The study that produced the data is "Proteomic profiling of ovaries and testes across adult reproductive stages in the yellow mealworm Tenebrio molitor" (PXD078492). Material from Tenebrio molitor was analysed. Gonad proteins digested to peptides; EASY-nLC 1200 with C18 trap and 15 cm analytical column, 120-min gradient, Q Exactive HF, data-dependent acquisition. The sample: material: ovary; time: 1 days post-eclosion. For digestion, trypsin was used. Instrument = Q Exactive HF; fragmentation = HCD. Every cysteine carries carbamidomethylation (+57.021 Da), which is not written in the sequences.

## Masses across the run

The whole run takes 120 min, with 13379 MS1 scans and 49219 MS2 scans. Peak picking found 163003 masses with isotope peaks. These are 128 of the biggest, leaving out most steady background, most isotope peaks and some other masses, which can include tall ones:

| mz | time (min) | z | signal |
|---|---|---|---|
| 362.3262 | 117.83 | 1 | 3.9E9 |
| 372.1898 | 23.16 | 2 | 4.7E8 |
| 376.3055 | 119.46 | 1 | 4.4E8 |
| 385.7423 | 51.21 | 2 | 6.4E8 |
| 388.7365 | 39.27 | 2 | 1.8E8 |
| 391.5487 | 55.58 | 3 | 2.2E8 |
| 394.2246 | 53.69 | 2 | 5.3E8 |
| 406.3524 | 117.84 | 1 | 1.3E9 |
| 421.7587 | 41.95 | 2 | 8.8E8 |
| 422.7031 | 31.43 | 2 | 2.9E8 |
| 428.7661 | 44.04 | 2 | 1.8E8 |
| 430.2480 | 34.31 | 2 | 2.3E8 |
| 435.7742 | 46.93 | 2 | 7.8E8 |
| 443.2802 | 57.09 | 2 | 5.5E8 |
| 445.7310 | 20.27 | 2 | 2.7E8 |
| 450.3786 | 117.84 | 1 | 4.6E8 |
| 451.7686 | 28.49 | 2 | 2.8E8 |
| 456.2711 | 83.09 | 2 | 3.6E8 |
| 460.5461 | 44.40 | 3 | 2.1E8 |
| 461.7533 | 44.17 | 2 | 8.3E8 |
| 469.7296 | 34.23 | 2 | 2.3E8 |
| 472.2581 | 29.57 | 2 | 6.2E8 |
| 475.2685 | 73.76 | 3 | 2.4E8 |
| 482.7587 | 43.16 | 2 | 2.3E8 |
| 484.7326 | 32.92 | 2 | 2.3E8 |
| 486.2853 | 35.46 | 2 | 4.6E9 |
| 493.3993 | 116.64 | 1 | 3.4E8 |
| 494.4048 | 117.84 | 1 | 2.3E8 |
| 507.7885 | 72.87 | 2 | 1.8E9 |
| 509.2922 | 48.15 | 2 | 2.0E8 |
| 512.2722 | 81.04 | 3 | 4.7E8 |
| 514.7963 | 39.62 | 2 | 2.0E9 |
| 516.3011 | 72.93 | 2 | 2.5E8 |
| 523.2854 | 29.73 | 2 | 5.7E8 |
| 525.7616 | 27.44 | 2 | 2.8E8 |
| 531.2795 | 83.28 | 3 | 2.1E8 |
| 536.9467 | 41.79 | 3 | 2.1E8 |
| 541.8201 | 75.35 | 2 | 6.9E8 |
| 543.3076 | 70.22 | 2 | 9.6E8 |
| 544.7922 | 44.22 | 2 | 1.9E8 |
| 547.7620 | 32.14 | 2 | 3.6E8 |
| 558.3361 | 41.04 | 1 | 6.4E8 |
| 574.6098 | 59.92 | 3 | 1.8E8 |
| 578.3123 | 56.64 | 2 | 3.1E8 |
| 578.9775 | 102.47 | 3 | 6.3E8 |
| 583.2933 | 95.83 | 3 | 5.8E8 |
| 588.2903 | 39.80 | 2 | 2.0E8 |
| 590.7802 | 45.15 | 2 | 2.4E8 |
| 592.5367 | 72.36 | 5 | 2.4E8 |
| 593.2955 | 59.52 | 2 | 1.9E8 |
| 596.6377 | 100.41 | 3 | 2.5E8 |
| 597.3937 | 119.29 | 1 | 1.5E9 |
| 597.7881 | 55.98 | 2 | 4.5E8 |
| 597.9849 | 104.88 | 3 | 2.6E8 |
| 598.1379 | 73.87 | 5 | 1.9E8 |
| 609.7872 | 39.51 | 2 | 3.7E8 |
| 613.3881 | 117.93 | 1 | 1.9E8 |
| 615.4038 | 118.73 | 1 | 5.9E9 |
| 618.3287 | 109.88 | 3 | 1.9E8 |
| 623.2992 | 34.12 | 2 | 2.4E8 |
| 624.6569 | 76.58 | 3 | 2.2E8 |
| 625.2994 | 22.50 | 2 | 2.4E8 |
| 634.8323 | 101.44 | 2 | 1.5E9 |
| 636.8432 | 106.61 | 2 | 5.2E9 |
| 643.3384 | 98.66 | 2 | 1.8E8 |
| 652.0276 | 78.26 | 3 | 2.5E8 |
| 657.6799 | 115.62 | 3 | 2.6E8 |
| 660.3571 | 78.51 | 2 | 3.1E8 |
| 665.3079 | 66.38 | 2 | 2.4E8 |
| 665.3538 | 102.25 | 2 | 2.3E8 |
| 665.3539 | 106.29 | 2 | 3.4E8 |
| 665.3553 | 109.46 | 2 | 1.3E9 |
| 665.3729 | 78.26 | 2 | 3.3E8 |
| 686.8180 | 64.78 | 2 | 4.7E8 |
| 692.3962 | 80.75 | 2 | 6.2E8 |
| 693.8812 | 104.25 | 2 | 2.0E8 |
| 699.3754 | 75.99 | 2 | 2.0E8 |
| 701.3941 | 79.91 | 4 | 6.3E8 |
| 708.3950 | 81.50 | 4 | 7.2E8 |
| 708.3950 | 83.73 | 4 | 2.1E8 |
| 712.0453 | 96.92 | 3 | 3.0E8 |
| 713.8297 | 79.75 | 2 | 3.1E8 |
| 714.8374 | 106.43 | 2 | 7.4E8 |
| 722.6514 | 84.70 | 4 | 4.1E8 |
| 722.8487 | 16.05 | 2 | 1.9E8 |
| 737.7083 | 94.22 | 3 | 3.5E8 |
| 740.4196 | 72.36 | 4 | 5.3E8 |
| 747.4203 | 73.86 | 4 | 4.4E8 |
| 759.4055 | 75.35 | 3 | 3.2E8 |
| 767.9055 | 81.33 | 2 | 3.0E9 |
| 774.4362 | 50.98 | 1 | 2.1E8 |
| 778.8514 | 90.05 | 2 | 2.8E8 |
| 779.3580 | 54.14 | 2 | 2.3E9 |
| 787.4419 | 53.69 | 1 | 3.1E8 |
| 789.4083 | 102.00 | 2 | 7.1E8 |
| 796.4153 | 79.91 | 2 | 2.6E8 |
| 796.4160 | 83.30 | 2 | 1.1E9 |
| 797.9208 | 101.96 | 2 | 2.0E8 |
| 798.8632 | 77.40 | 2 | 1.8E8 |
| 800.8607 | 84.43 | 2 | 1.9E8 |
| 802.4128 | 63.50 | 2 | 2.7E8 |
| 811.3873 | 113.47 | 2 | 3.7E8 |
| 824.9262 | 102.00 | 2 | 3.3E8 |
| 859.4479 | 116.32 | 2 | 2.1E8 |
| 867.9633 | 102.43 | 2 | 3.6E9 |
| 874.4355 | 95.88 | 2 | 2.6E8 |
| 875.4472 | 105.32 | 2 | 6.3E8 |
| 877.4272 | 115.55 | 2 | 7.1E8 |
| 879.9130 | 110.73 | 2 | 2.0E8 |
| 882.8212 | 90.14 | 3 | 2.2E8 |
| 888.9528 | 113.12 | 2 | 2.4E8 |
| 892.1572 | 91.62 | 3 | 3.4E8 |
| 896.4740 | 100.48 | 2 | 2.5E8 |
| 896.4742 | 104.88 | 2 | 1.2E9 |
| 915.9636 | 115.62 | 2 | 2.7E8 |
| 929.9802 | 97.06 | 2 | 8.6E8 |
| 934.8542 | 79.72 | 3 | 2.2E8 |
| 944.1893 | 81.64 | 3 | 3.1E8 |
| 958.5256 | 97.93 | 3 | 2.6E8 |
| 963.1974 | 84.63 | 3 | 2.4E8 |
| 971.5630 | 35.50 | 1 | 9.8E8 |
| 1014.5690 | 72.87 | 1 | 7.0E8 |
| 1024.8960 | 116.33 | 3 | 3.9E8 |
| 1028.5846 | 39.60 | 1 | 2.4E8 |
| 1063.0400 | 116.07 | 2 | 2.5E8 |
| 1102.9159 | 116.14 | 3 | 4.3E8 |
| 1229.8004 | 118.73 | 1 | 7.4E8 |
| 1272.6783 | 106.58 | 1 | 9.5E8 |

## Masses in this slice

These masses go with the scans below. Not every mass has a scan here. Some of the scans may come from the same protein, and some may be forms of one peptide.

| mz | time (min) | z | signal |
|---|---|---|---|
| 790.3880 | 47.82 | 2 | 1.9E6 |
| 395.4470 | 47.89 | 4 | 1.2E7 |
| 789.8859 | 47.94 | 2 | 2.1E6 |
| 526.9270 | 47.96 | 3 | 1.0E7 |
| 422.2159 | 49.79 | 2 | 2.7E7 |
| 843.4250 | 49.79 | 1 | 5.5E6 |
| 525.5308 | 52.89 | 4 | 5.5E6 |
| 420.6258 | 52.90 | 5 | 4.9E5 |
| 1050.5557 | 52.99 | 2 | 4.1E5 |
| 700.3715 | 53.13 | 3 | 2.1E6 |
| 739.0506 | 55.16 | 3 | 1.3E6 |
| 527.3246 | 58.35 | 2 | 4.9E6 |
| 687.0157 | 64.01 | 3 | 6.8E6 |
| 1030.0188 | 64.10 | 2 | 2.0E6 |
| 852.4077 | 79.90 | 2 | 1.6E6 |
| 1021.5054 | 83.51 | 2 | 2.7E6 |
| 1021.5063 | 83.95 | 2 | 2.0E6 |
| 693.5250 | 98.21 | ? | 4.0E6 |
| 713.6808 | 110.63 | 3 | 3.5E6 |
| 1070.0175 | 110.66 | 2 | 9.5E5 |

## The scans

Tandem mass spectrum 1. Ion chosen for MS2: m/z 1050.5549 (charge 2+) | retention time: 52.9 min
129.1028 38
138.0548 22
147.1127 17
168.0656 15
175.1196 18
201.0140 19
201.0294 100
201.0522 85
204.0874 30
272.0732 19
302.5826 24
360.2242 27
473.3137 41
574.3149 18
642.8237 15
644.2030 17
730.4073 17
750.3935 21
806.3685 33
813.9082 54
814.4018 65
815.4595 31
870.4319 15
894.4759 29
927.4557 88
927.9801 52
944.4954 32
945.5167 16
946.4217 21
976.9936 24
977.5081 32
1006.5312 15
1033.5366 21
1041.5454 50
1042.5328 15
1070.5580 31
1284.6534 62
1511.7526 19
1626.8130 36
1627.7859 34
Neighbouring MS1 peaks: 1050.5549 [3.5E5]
Assigned peaks:
y1 +K: 147.11
y3 +NV: 360.22
y4 +L: 473.31
y8: 815.46
b5: 574.31
b6 +R: 730.41
b9 +PQD: 1070.56
b11 +VD: 1284.65
b11^2+: 642.82
b14 +VGA: 1511.75
b15 +D: 1626.81
b15^2+: 813.91
b16^2+ +L: 870.43
b17^2+ +N: 927.46
b18^2+ +V: 976.99
y1-18: 129.10
p-17^2+: 1041.55
Top candidate: VTHHVRPQDVDVGADLNVK at M+1 99%
Protein: Apolipophorin (GEV33_014302, A0A8J6LD42)

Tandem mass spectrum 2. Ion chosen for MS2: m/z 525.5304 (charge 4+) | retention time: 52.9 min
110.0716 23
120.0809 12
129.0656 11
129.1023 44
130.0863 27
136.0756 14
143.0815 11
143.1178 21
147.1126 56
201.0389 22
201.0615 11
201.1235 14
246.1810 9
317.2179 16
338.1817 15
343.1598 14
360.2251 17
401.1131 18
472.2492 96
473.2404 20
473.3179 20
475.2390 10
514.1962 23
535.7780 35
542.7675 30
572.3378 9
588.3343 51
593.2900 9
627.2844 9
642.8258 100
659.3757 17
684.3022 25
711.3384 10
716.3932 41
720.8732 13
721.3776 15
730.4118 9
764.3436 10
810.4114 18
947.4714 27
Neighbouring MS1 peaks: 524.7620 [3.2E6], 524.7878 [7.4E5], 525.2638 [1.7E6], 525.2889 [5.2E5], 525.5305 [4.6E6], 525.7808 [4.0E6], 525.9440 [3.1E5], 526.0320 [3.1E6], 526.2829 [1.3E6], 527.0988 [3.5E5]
Assigned peaks:
y1 +K: 147.11
y2 +V: 246.18
y3 +N: 360.23
y5 +DL: 588.33
y6 +A: 659.38
y7 +G: 716.39
b2 +VT: 201.12
b3 +H: 338.18
b4 +H: 475.24
b6 +VR: 730.41
b9^2+ +PQD: 535.78
b11^2+ +VD: 642.83
b13^2+ +VG: 720.87
y1-18: 129.10
y1-17: 130.09
int GA: 129.07
int QDV: 343.16
imm. H: 110.07
b13^2+ isotope: 721.38
Top candidate: VTHHVRPQDVDVGADLNVK 99%
Protein: Apolipophorin (GEV33_014302, A0A8J6LD42)

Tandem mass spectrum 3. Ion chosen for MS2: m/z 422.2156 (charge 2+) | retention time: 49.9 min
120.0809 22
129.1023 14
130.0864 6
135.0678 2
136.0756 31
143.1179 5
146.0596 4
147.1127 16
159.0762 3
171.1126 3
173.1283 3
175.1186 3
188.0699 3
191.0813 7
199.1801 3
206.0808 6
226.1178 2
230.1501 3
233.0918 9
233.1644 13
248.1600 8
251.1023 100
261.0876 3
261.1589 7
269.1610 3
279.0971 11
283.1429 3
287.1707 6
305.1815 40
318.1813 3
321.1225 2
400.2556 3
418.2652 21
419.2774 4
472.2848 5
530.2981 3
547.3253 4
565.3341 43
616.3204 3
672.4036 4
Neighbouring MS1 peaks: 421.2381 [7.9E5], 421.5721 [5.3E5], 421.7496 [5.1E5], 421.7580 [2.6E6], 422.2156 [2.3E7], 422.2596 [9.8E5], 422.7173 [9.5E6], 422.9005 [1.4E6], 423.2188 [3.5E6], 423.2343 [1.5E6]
Assigned peaks:
y1 +K: 147.11
y2 +T: 248.16
y3 +G: 305.18
y4 +I: 418.27
y5 +F: 565.33
b2 +DY: 279.10
y1-18: 129.10
y1-17: 130.09
y2-18: 230.15
y3-18: 287.17
y4-18: 400.26
y5-18: 547.33
b2-18: 261.09
a2: 251.10
int IG-28: 143.12
int GT: 159.08
int IG: 171.11
int FI-28: 233.16
int FI: 261.16
int FIG: 318.18
imm. F: 120.08
imm. Y: 136.08
Top candidate: DYFIGTK 99%
Protein: Apolipophorin (GEV33_014302, A0A8J6LD42)

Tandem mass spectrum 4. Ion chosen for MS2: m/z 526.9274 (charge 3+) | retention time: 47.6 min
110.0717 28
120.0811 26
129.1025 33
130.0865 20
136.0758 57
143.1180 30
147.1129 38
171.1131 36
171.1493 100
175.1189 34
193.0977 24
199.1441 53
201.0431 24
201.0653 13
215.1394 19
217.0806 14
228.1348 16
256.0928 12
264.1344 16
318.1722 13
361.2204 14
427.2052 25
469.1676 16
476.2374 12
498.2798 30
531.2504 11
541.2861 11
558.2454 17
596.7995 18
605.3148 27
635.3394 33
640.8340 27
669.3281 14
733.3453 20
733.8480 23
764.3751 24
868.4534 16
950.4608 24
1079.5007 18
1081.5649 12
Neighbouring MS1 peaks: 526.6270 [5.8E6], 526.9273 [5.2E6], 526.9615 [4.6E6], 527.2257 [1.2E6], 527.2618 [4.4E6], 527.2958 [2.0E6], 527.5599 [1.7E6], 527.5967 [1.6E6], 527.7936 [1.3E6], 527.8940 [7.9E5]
Assigned peaks:
y1 +R: 175.12
y3 +VS: 361.22
y4 +H: 498.28
y5 +H: 635.34
y5^2+: 318.17
y6 +E: 764.38
y7 +W: 950.46
y8 +E: 1079.50
y9^2+ +L: 596.80
y12^2+ +GSE: 733.35
b2 +LG: 171.11
y8-18^2+: 531.25
a2: 143.12
imm. H: 110.07
y12^2+ isotope: 733.85
Top candidate: LGSELEWEHHVSR 99%
Protein: Apolipophorin (GEV33_014302, A0A8J6LD42)

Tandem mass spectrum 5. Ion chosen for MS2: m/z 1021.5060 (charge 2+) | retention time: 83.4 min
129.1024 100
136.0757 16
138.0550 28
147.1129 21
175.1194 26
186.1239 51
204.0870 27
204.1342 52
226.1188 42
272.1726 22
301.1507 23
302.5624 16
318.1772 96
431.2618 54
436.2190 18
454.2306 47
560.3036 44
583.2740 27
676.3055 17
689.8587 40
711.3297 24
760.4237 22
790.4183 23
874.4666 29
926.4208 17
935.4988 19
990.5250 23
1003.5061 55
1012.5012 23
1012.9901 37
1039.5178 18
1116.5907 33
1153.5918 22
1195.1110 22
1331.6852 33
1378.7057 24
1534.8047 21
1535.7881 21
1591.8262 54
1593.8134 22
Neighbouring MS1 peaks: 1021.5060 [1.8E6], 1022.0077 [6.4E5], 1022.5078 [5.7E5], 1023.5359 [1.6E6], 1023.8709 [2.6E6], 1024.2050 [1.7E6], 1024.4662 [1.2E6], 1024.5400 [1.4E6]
Assigned peaks:
y1 +K: 147.11
y2 +G: 204.13
y3 +N: 318.18
y4 +I: 431.26
y5 +E: 560.30
y7 +SL: 760.42
y8 +N: 874.47
y9 +E: 1003.51
y10 +I: 1116.59
y12 +SQ: 1331.69
b4: 454.23
b5 +E: 583.27
b6 +Q: 711.33
b8 +SQ: 926.42
y1-18: 129.10
y2-18: 186.12
y3-17: 301.15
b4-18: 436.22
b12-18^2+: 676.31
p-18^2+: 1012.50
p-17^2+: 1012.99
Top candidate: (pyro)-QVKDEQSQIENSLEINGK 99%
Protein: Apolipophorin (GEV33_014302, A0A8J6LD42)

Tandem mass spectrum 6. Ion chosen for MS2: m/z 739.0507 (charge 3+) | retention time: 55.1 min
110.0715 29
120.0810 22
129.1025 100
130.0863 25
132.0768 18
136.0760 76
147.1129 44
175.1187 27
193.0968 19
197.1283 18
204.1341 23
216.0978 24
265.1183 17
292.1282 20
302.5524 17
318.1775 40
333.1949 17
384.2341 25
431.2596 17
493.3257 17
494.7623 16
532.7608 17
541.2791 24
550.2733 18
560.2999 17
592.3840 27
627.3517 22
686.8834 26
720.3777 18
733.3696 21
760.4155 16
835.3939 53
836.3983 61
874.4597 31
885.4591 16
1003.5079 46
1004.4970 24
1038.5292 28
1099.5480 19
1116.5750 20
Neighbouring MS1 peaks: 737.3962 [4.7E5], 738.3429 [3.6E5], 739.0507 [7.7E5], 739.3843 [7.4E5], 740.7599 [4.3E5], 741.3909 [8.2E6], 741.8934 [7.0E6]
Relative to scan 5, this peptide measures about 173.13 Da heavier. The peaks in common include that scan's y2, y3, y4, y5, y7, y8, y9 and y10. Moved by the same mass: that scan's b4 to 627.35 (b5 here), b8 to 1099.55 (b9 here).
Assigned peaks:
y1 +K: 147.11
y2 +G: 204.13
y3 +N: 318.18
y4 +I: 431.26
y5 +E: 560.30
y7 +SL: 760.42
y8 +N: 874.46
y9 +E: 1003.51
y10 +I: 1116.58
b3 +RQV: 384.23
b5 +KD: 627.35
b9: 1099.55
b9^2+: 550.27
y1-18: 129.10
y1-17: 130.09
b9-18^2+: 541.28
p-17^3+: 733.37
Top candidate: RQVKDEQSQIENSLEINGK 99%
Protein: Apolipophorin (GEV33_014302, A0A8J6LD42)

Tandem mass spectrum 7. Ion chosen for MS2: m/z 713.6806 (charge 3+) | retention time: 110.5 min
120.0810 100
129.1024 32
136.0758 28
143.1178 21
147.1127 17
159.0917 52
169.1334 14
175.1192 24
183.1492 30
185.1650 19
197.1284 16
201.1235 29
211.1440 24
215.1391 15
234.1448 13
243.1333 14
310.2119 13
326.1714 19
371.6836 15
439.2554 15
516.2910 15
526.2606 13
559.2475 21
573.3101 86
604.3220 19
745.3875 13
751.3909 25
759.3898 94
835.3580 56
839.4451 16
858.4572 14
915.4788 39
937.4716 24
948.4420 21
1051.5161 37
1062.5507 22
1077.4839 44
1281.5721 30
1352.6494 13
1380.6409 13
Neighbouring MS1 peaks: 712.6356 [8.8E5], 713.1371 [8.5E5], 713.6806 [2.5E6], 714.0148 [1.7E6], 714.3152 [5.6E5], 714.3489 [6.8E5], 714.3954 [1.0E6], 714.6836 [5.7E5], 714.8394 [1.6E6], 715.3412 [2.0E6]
Assigned peaks:
y1 +R: 175.12
y4 +LNN: 516.29
y5 +G: 573.31
y6 +W: 759.39
y7 +V: 858.46
y8 +G: 915.48
y9 +F: 1062.55
b5: 559.25
b7 +FE: 835.36
b8 +L: 948.44
b9 +E: 1077.48
b11 +FG: 1281.57
b12 +V: 1380.64
y6-17^2+: 371.68
a12: 1352.65
int EL-28: 215.14
int EL: 243.13
imm. F: 120.08
imm. W: 159.09
Top candidate: REGTDFELEFGVWGLNNR 99%
Protein: Apolipophorin (GEV33_014302, A0A8J6LD42)

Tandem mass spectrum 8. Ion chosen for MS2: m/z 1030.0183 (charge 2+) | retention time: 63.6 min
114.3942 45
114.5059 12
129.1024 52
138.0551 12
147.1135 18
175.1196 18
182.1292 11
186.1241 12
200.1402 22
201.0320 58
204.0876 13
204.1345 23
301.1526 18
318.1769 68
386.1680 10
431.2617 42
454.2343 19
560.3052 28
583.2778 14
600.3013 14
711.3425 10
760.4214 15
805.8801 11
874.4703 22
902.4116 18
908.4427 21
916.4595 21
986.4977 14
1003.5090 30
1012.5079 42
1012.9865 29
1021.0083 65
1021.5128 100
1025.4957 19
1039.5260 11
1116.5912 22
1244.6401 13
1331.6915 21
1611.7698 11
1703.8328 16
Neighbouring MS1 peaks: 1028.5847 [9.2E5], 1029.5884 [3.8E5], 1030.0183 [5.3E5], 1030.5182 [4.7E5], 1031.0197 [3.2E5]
Against scan 5, this peptide measures about 17.02 Da heavier. Recurring here: that scan's y3, y4, y5, y7, y8, y9, y10 and y12. Moved by the same mass: that scan's b5 to 600.30.
Assigned peaks:
y1 +K: 147.11
y2 +G: 204.13
y3 +N: 318.18
y4 +I: 431.26
y5 +E: 560.31
y7 +SL: 760.42
y8 +N: 874.47
y9 +E: 1003.51
y10 +I: 1116.59
y11 +Q: 1244.64
y12 +S: 1331.69
y15 +DEQ: 1703.83
y16^2+ +K: 916.46
b5: 600.30
y1-18: 129.10
y2-18: 186.12
y3-17: 301.15
b4-17: 454.23
b5-17: 583.28
b14-17: 1611.77
b14-18^2+: 805.88
a2: 200.14
p-18^2+: 1021.01
p-17^2+: 1021.51
Top candidate: QVKDEQSQIENSLEINGK 99%
Protein: Apolipophorin (GEV33_014302, A0A8J6LD42)

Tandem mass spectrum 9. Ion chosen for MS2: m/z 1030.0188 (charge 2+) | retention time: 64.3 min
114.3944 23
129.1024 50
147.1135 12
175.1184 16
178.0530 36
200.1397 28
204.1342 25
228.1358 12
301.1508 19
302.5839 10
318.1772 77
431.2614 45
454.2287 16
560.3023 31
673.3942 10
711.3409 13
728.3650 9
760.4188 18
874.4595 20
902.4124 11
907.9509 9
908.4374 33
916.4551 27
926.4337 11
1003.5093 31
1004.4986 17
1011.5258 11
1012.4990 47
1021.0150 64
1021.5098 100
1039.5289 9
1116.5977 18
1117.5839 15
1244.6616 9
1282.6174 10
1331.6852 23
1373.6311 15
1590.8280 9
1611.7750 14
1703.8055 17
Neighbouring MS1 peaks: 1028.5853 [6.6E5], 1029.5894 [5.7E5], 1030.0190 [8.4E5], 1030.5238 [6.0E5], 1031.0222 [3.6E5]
The same precursor as scan 8. Recurring here: scan 8's y7, y8, y9, y10, y11, y12, y15 and y16^2+.
Assigned peaks:
y1 +K: 147.11
y2 +G: 204.13
y3 +N: 318.18
y4 +I: 431.26
y5 +E: 560.30
y6 +L: 673.39
y7 +S: 760.42
y8 +N: 874.46
y9 +E: 1003.51
y10 +I: 1116.60
y11 +Q: 1244.66
y12 +S: 1331.69
y15 +DEQ: 1703.81
y16^2+ +K: 916.46
b2 +QV: 228.14
b6: 728.37
y1-18: 129.10
y3-17: 301.15
y16-17^2+: 907.95
b4-17: 454.23
b6-17: 711.34
b8-17: 926.43
b14-17: 1611.78
a2: 200.14
p-18^2+: 1021.02
p-17^2+: 1021.51
Top candidate: QVKDEQSQIENSLEINGK 99%
Protein: Apolipophorin (GEV33_014302, A0A8J6LD42)

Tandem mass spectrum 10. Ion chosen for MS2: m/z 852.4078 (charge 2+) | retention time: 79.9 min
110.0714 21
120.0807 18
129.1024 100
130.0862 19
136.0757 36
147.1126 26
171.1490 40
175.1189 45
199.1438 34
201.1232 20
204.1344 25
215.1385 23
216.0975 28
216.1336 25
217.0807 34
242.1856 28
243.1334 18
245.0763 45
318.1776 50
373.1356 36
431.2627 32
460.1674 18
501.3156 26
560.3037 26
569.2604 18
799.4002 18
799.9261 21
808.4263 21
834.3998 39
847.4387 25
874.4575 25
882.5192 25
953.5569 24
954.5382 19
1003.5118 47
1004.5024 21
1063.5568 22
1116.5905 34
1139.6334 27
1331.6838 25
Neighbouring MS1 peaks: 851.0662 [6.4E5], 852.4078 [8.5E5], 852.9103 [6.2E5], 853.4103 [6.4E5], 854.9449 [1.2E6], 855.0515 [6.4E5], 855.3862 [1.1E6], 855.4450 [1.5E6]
Compared with scan 8, this peptide measures about 355.22 Da lighter. Shared peaks include that scan's y2, y3, y4, y5, y8, y9, y10 and y12. Moved by the same mass: that scan's b5 to 245.08 (b2 here).
Assigned peaks:
y1 +K: 147.11
y2 +G: 204.13
y3 +N: 318.18
y4 +I: 431.26
y5 +E: 560.30
y8 +NSL: 874.46
y9 +E: 1003.51
y10 +I: 1116.59
y12 +SQ: 1331.68
b2 +DE: 245.08
b3 +Q: 373.14
b4 +S: 460.17
y1-18: 129.10
y1-17: 130.09
a2: 217.08
Top candidate: DEQSQIENSLEINGK 99%
Protein: Apolipophorin (GEV33_014302, A0A8J6LD42)

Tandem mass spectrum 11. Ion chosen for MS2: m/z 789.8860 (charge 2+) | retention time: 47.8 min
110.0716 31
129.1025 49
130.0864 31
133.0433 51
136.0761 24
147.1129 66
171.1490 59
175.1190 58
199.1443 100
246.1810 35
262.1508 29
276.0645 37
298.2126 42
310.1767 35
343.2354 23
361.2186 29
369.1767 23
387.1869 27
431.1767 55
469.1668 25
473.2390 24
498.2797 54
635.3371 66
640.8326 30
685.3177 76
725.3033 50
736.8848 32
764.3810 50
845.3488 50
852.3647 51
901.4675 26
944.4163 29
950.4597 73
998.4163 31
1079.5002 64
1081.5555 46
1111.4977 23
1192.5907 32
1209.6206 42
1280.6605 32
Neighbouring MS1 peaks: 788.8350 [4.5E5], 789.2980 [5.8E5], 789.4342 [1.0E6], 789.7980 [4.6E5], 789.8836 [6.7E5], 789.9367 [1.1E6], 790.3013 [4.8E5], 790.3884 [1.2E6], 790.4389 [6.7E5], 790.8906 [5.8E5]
Same neutral mass as scan 4, at another charge and at about the same time. Recurring here: that scan's y1, y3, y4, y5, y6, y7 and y8.
Assigned peaks:
y1 +R: 175.12
y2 +S: 262.15
y3 +V: 361.22
y4 +H: 498.28
y5 +H: 635.34
y6 +E: 764.38
y7 +W: 950.46
y8 +E: 1079.50
y9 +L: 1192.59
b4: 387.19
b4-18: 369.18
imm. H: 110.07
Top candidate: LGSELEWEHHVSR 99%
Protein: Apolipophorin (GEV33_014302, A0A8J6LD42)

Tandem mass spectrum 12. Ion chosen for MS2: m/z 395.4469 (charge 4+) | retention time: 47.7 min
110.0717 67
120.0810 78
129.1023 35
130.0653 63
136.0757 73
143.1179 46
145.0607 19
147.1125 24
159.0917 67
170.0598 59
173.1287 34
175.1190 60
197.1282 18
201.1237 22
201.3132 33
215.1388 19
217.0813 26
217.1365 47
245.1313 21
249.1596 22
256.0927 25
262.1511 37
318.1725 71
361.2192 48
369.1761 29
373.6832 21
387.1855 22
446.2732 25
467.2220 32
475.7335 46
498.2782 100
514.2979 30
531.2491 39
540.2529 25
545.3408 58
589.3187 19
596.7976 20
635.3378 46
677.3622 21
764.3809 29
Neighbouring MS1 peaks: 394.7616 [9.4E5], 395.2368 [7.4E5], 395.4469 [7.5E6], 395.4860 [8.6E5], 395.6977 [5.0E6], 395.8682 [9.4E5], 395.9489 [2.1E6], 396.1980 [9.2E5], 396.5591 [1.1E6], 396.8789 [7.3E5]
The same neutral mass as scan 11, at another charge and at about the same time. Recurring here: that scan's b4, y1, y2, y3, y4, y5 and y6.
Assigned peaks:
y1 +R: 175.12
y2 +S: 262.15
y3 +V: 361.22
y4 +H: 498.28
y5 +H: 635.34
y5^2+: 318.17
y6 +E: 764.38
y7^2+ +W: 475.73
y8^2+ +E: 540.25
y9^2+ +L: 596.80
b4: 387.19
y7-17^2+: 467.22
y8-18^2+: 531.25
b4-18: 369.18
a2: 143.12
int GS: 145.06
int SE: 217.08
imm. H: 110.07
imm. W: 159.09
Top candidate: LGSELEWEHHVSR 99%
Protein: Apolipophorin (GEV33_014302, A0A8J6LD42)

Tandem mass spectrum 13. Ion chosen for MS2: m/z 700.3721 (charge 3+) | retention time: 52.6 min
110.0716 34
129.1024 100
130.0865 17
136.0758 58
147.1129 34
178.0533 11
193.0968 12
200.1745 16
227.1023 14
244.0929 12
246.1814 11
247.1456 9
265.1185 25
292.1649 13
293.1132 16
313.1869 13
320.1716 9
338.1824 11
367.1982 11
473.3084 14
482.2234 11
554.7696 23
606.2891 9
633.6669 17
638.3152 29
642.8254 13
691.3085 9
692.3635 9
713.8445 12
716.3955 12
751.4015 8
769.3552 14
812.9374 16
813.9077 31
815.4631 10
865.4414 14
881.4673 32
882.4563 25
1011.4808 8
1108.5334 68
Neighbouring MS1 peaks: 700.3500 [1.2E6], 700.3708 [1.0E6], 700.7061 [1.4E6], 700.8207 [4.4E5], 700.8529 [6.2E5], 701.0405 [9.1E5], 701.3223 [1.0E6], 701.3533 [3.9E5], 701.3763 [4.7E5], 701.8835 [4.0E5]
Same neutral mass as scan 2, at another charge and at about the same time. Shared peaks include that scan's b3, b11^2+, y1, y2 and y7.
Assigned peaks:
y1 +K: 147.11
y2 +V: 246.18
y4 +LN: 473.31
y7 +GAD: 716.40
y8 +V: 815.46
y15^2+: 812.94
y16^2+ +H: 881.47
y17^3+ +H: 633.67
b3 +VTH: 338.18
b11^2+: 642.83
b12^2+ +V: 692.36
b15^2+ +GAD: 813.91
y1-18: 129.10
y1-17: 130.09
b3-18: 320.17
int GAD: 244.09
imm. H: 110.07
Top candidate: VTHHVRPQDVDVGADLNVK 90%
Protein: Apolipophorin (GEV33_014302, A0A8J6LD42)
Likely also present: YENENIGVDGYK, charge 2, m/z 700.82; its peaks: b2 293.11, y3 367.20, y4 482.22, y6 638.32, y7 751.40, y8 865.44, y10 1108.53

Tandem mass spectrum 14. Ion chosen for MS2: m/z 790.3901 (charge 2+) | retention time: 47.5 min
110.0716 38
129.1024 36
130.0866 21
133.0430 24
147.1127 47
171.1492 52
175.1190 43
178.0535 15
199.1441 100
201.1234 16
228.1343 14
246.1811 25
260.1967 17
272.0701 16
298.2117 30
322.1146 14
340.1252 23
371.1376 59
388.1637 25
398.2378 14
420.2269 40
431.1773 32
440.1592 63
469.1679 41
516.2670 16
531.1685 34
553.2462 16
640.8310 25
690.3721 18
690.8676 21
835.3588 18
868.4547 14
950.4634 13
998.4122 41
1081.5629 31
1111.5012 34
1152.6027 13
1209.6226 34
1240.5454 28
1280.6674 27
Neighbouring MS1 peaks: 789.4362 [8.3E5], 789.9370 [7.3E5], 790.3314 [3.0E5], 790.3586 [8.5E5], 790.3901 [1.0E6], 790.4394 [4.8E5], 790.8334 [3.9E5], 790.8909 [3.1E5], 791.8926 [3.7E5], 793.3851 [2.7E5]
Assigned peaks:
y1 +R: 175.12
y7: 950.46
imm. H: 110.07
Top candidate: LGSELEWEHHVSR at M+1 45%; alternatively MYLRLM(ox)KMSMMK at M+1 15%; alternatively something unlisted 40%
The fragments do not clearly separate these candidates.
Protein: Apolipophorin (GEV33_014302, A0A8J6LD42), if the peptide is right

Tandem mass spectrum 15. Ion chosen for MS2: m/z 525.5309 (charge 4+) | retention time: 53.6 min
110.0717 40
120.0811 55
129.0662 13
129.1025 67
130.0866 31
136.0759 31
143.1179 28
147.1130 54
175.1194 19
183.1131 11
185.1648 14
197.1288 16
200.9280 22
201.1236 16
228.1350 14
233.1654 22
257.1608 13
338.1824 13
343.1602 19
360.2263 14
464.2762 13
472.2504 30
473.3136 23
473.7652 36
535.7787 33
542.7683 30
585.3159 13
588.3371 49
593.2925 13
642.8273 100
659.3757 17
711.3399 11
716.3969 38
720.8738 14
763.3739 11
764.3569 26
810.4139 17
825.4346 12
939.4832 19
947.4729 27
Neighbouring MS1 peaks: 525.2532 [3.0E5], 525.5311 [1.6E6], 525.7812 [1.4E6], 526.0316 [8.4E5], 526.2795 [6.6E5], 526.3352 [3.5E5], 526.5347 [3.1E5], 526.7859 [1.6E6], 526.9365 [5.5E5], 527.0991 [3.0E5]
The same neutral mass as scan 13, in a different charge state. The peaks in common include scan 13's b3, b11^2+, y1, y4 and y7.
Assigned peaks:
y1 +K: 147.11
y3 +NV: 360.23
y4 +L: 473.31
y5 +D: 588.34
y6 +A: 659.38
y7 +G: 716.40
b2 +VT: 201.12
b3 +H: 338.18
b9^2+: 535.78
b10^2+ +V: 585.32
b11^2+ +D: 642.83
b13^2+ +VG: 720.87
y1-18: 129.10
y1-17: 130.09
b2-18: 183.11
int GA: 129.07
int LN: 228.14
int QDV: 343.16
imm. H: 110.07
Top candidate: VTHHVRPQDVDVGADLNVK 99%
Protein: Apolipophorin (GEV33_014302, A0A8J6LD42)

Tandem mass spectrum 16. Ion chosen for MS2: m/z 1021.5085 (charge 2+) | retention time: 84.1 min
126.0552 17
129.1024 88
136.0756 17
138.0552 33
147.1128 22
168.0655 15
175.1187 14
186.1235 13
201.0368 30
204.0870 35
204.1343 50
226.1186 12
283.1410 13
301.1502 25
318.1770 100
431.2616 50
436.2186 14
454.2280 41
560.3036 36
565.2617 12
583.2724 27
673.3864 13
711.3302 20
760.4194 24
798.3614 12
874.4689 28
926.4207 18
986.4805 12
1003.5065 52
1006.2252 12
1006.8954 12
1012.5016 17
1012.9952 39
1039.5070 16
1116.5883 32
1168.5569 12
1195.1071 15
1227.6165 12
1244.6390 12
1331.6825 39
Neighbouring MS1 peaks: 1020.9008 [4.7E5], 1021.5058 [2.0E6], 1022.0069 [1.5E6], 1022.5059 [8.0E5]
The same precursor as scan 5. Recurring here: that scan's y3, y4, y5, y7, y8, y9, y10 and y12.
Assigned peaks:
y1 +K: 147.11
y2 +G: 204.13
y3 +N: 318.18
y4 +I: 431.26
y5 +E: 560.30
y6 +L: 673.39
y7 +S: 760.42
y8 +N: 874.47
y9 +E: 1003.51
y10 +I: 1116.59
y11 +Q: 1244.64
y12 +S: 1331.68
b4: 454.23
b5 +E: 583.27
b6 +Q: 711.33
b7 +S: 798.36
b8 +Q: 926.42
b9 +I: 1039.51
b10 +E: 1168.56
y1-18: 129.10
y2-18: 186.12
y3-17: 301.15
y9-17: 986.48
y11-17: 1227.62
b4-18: 436.22
b5-18: 565.26
p-18^2+: 1012.50
p-17^2+: 1013.00
Top candidate: (pyro)-QVKDEQSQIENSLEINGK 99%
Protein: Apolipophorin (GEV33_014302, A0A8J6LD42)

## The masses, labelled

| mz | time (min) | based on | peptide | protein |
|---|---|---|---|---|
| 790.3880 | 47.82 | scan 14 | LGSELEWEHHVSR at M+1 (only a guess) | Apolipophorin (A0A8J6LD42), if the peptide is right |
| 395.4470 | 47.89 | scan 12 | LGSELEWEHHVSR | Apolipophorin (A0A8J6LD42) |
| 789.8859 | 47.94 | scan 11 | LGSELEWEHHVSR | Apolipophorin (A0A8J6LD42) |
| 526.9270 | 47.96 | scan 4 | LGSELEWEHHVSR | Apolipophorin (A0A8J6LD42) |
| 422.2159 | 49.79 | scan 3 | DYFIGTK | Apolipophorin (A0A8J6LD42) |
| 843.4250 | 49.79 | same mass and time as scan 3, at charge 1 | DYFIGTK | Apolipophorin (A0A8J6LD42) |
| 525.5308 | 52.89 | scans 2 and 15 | VTHHVRPQDVDVGADLNVK | Apolipophorin (A0A8J6LD42) |
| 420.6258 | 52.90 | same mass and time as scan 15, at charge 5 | VTHHVRPQDVDVGADLNVK | Apolipophorin (A0A8J6LD42) |
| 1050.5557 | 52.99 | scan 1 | VTHHVRPQDVDVGADLNVK at M+1 | Apolipophorin (A0A8J6LD42) |
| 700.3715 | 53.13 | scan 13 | VTHHVRPQDVDVGADLNVK | Apolipophorin (A0A8J6LD42) |
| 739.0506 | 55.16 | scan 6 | RQVKDEQSQIENSLEINGK | Apolipophorin (A0A8J6LD42) |
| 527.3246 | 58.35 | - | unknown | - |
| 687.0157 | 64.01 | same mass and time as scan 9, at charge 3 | QVKDEQSQIENSLEINGK | Apolipophorin (A0A8J6LD42) |
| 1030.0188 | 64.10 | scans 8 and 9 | QVKDEQSQIENSLEINGK | Apolipophorin (A0A8J6LD42) |
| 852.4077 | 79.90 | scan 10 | DEQSQIENSLEINGK | Apolipophorin (A0A8J6LD42) |
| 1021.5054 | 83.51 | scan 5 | (pyro)-QVKDEQSQIENSLEINGK | Apolipophorin (A0A8J6LD42) |
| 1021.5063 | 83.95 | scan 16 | (pyro)-QVKDEQSQIENSLEINGK | Apolipophorin (A0A8J6LD42) |
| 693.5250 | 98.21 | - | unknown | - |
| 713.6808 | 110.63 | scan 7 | REGTDFELEFGVWGLNNR | Apolipophorin (A0A8J6LD42) |
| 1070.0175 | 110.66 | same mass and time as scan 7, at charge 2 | REGTDFELEFGVWGLNNR | Apolipophorin (A0A8J6LD42) |

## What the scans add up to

- Scans 1, 2, 3, 4, 5, 6, 7, 8, 9, 10, 11, 12, 13, 15 and 16: 7 peptides of Apolipophorin (GEV33_014302, A0A8J6LD42). These scans cover residues 1243-1249, 1285-1314, 1321-1339 and 1347-1365 of its 3355 residues. Scan 14 may belong here too.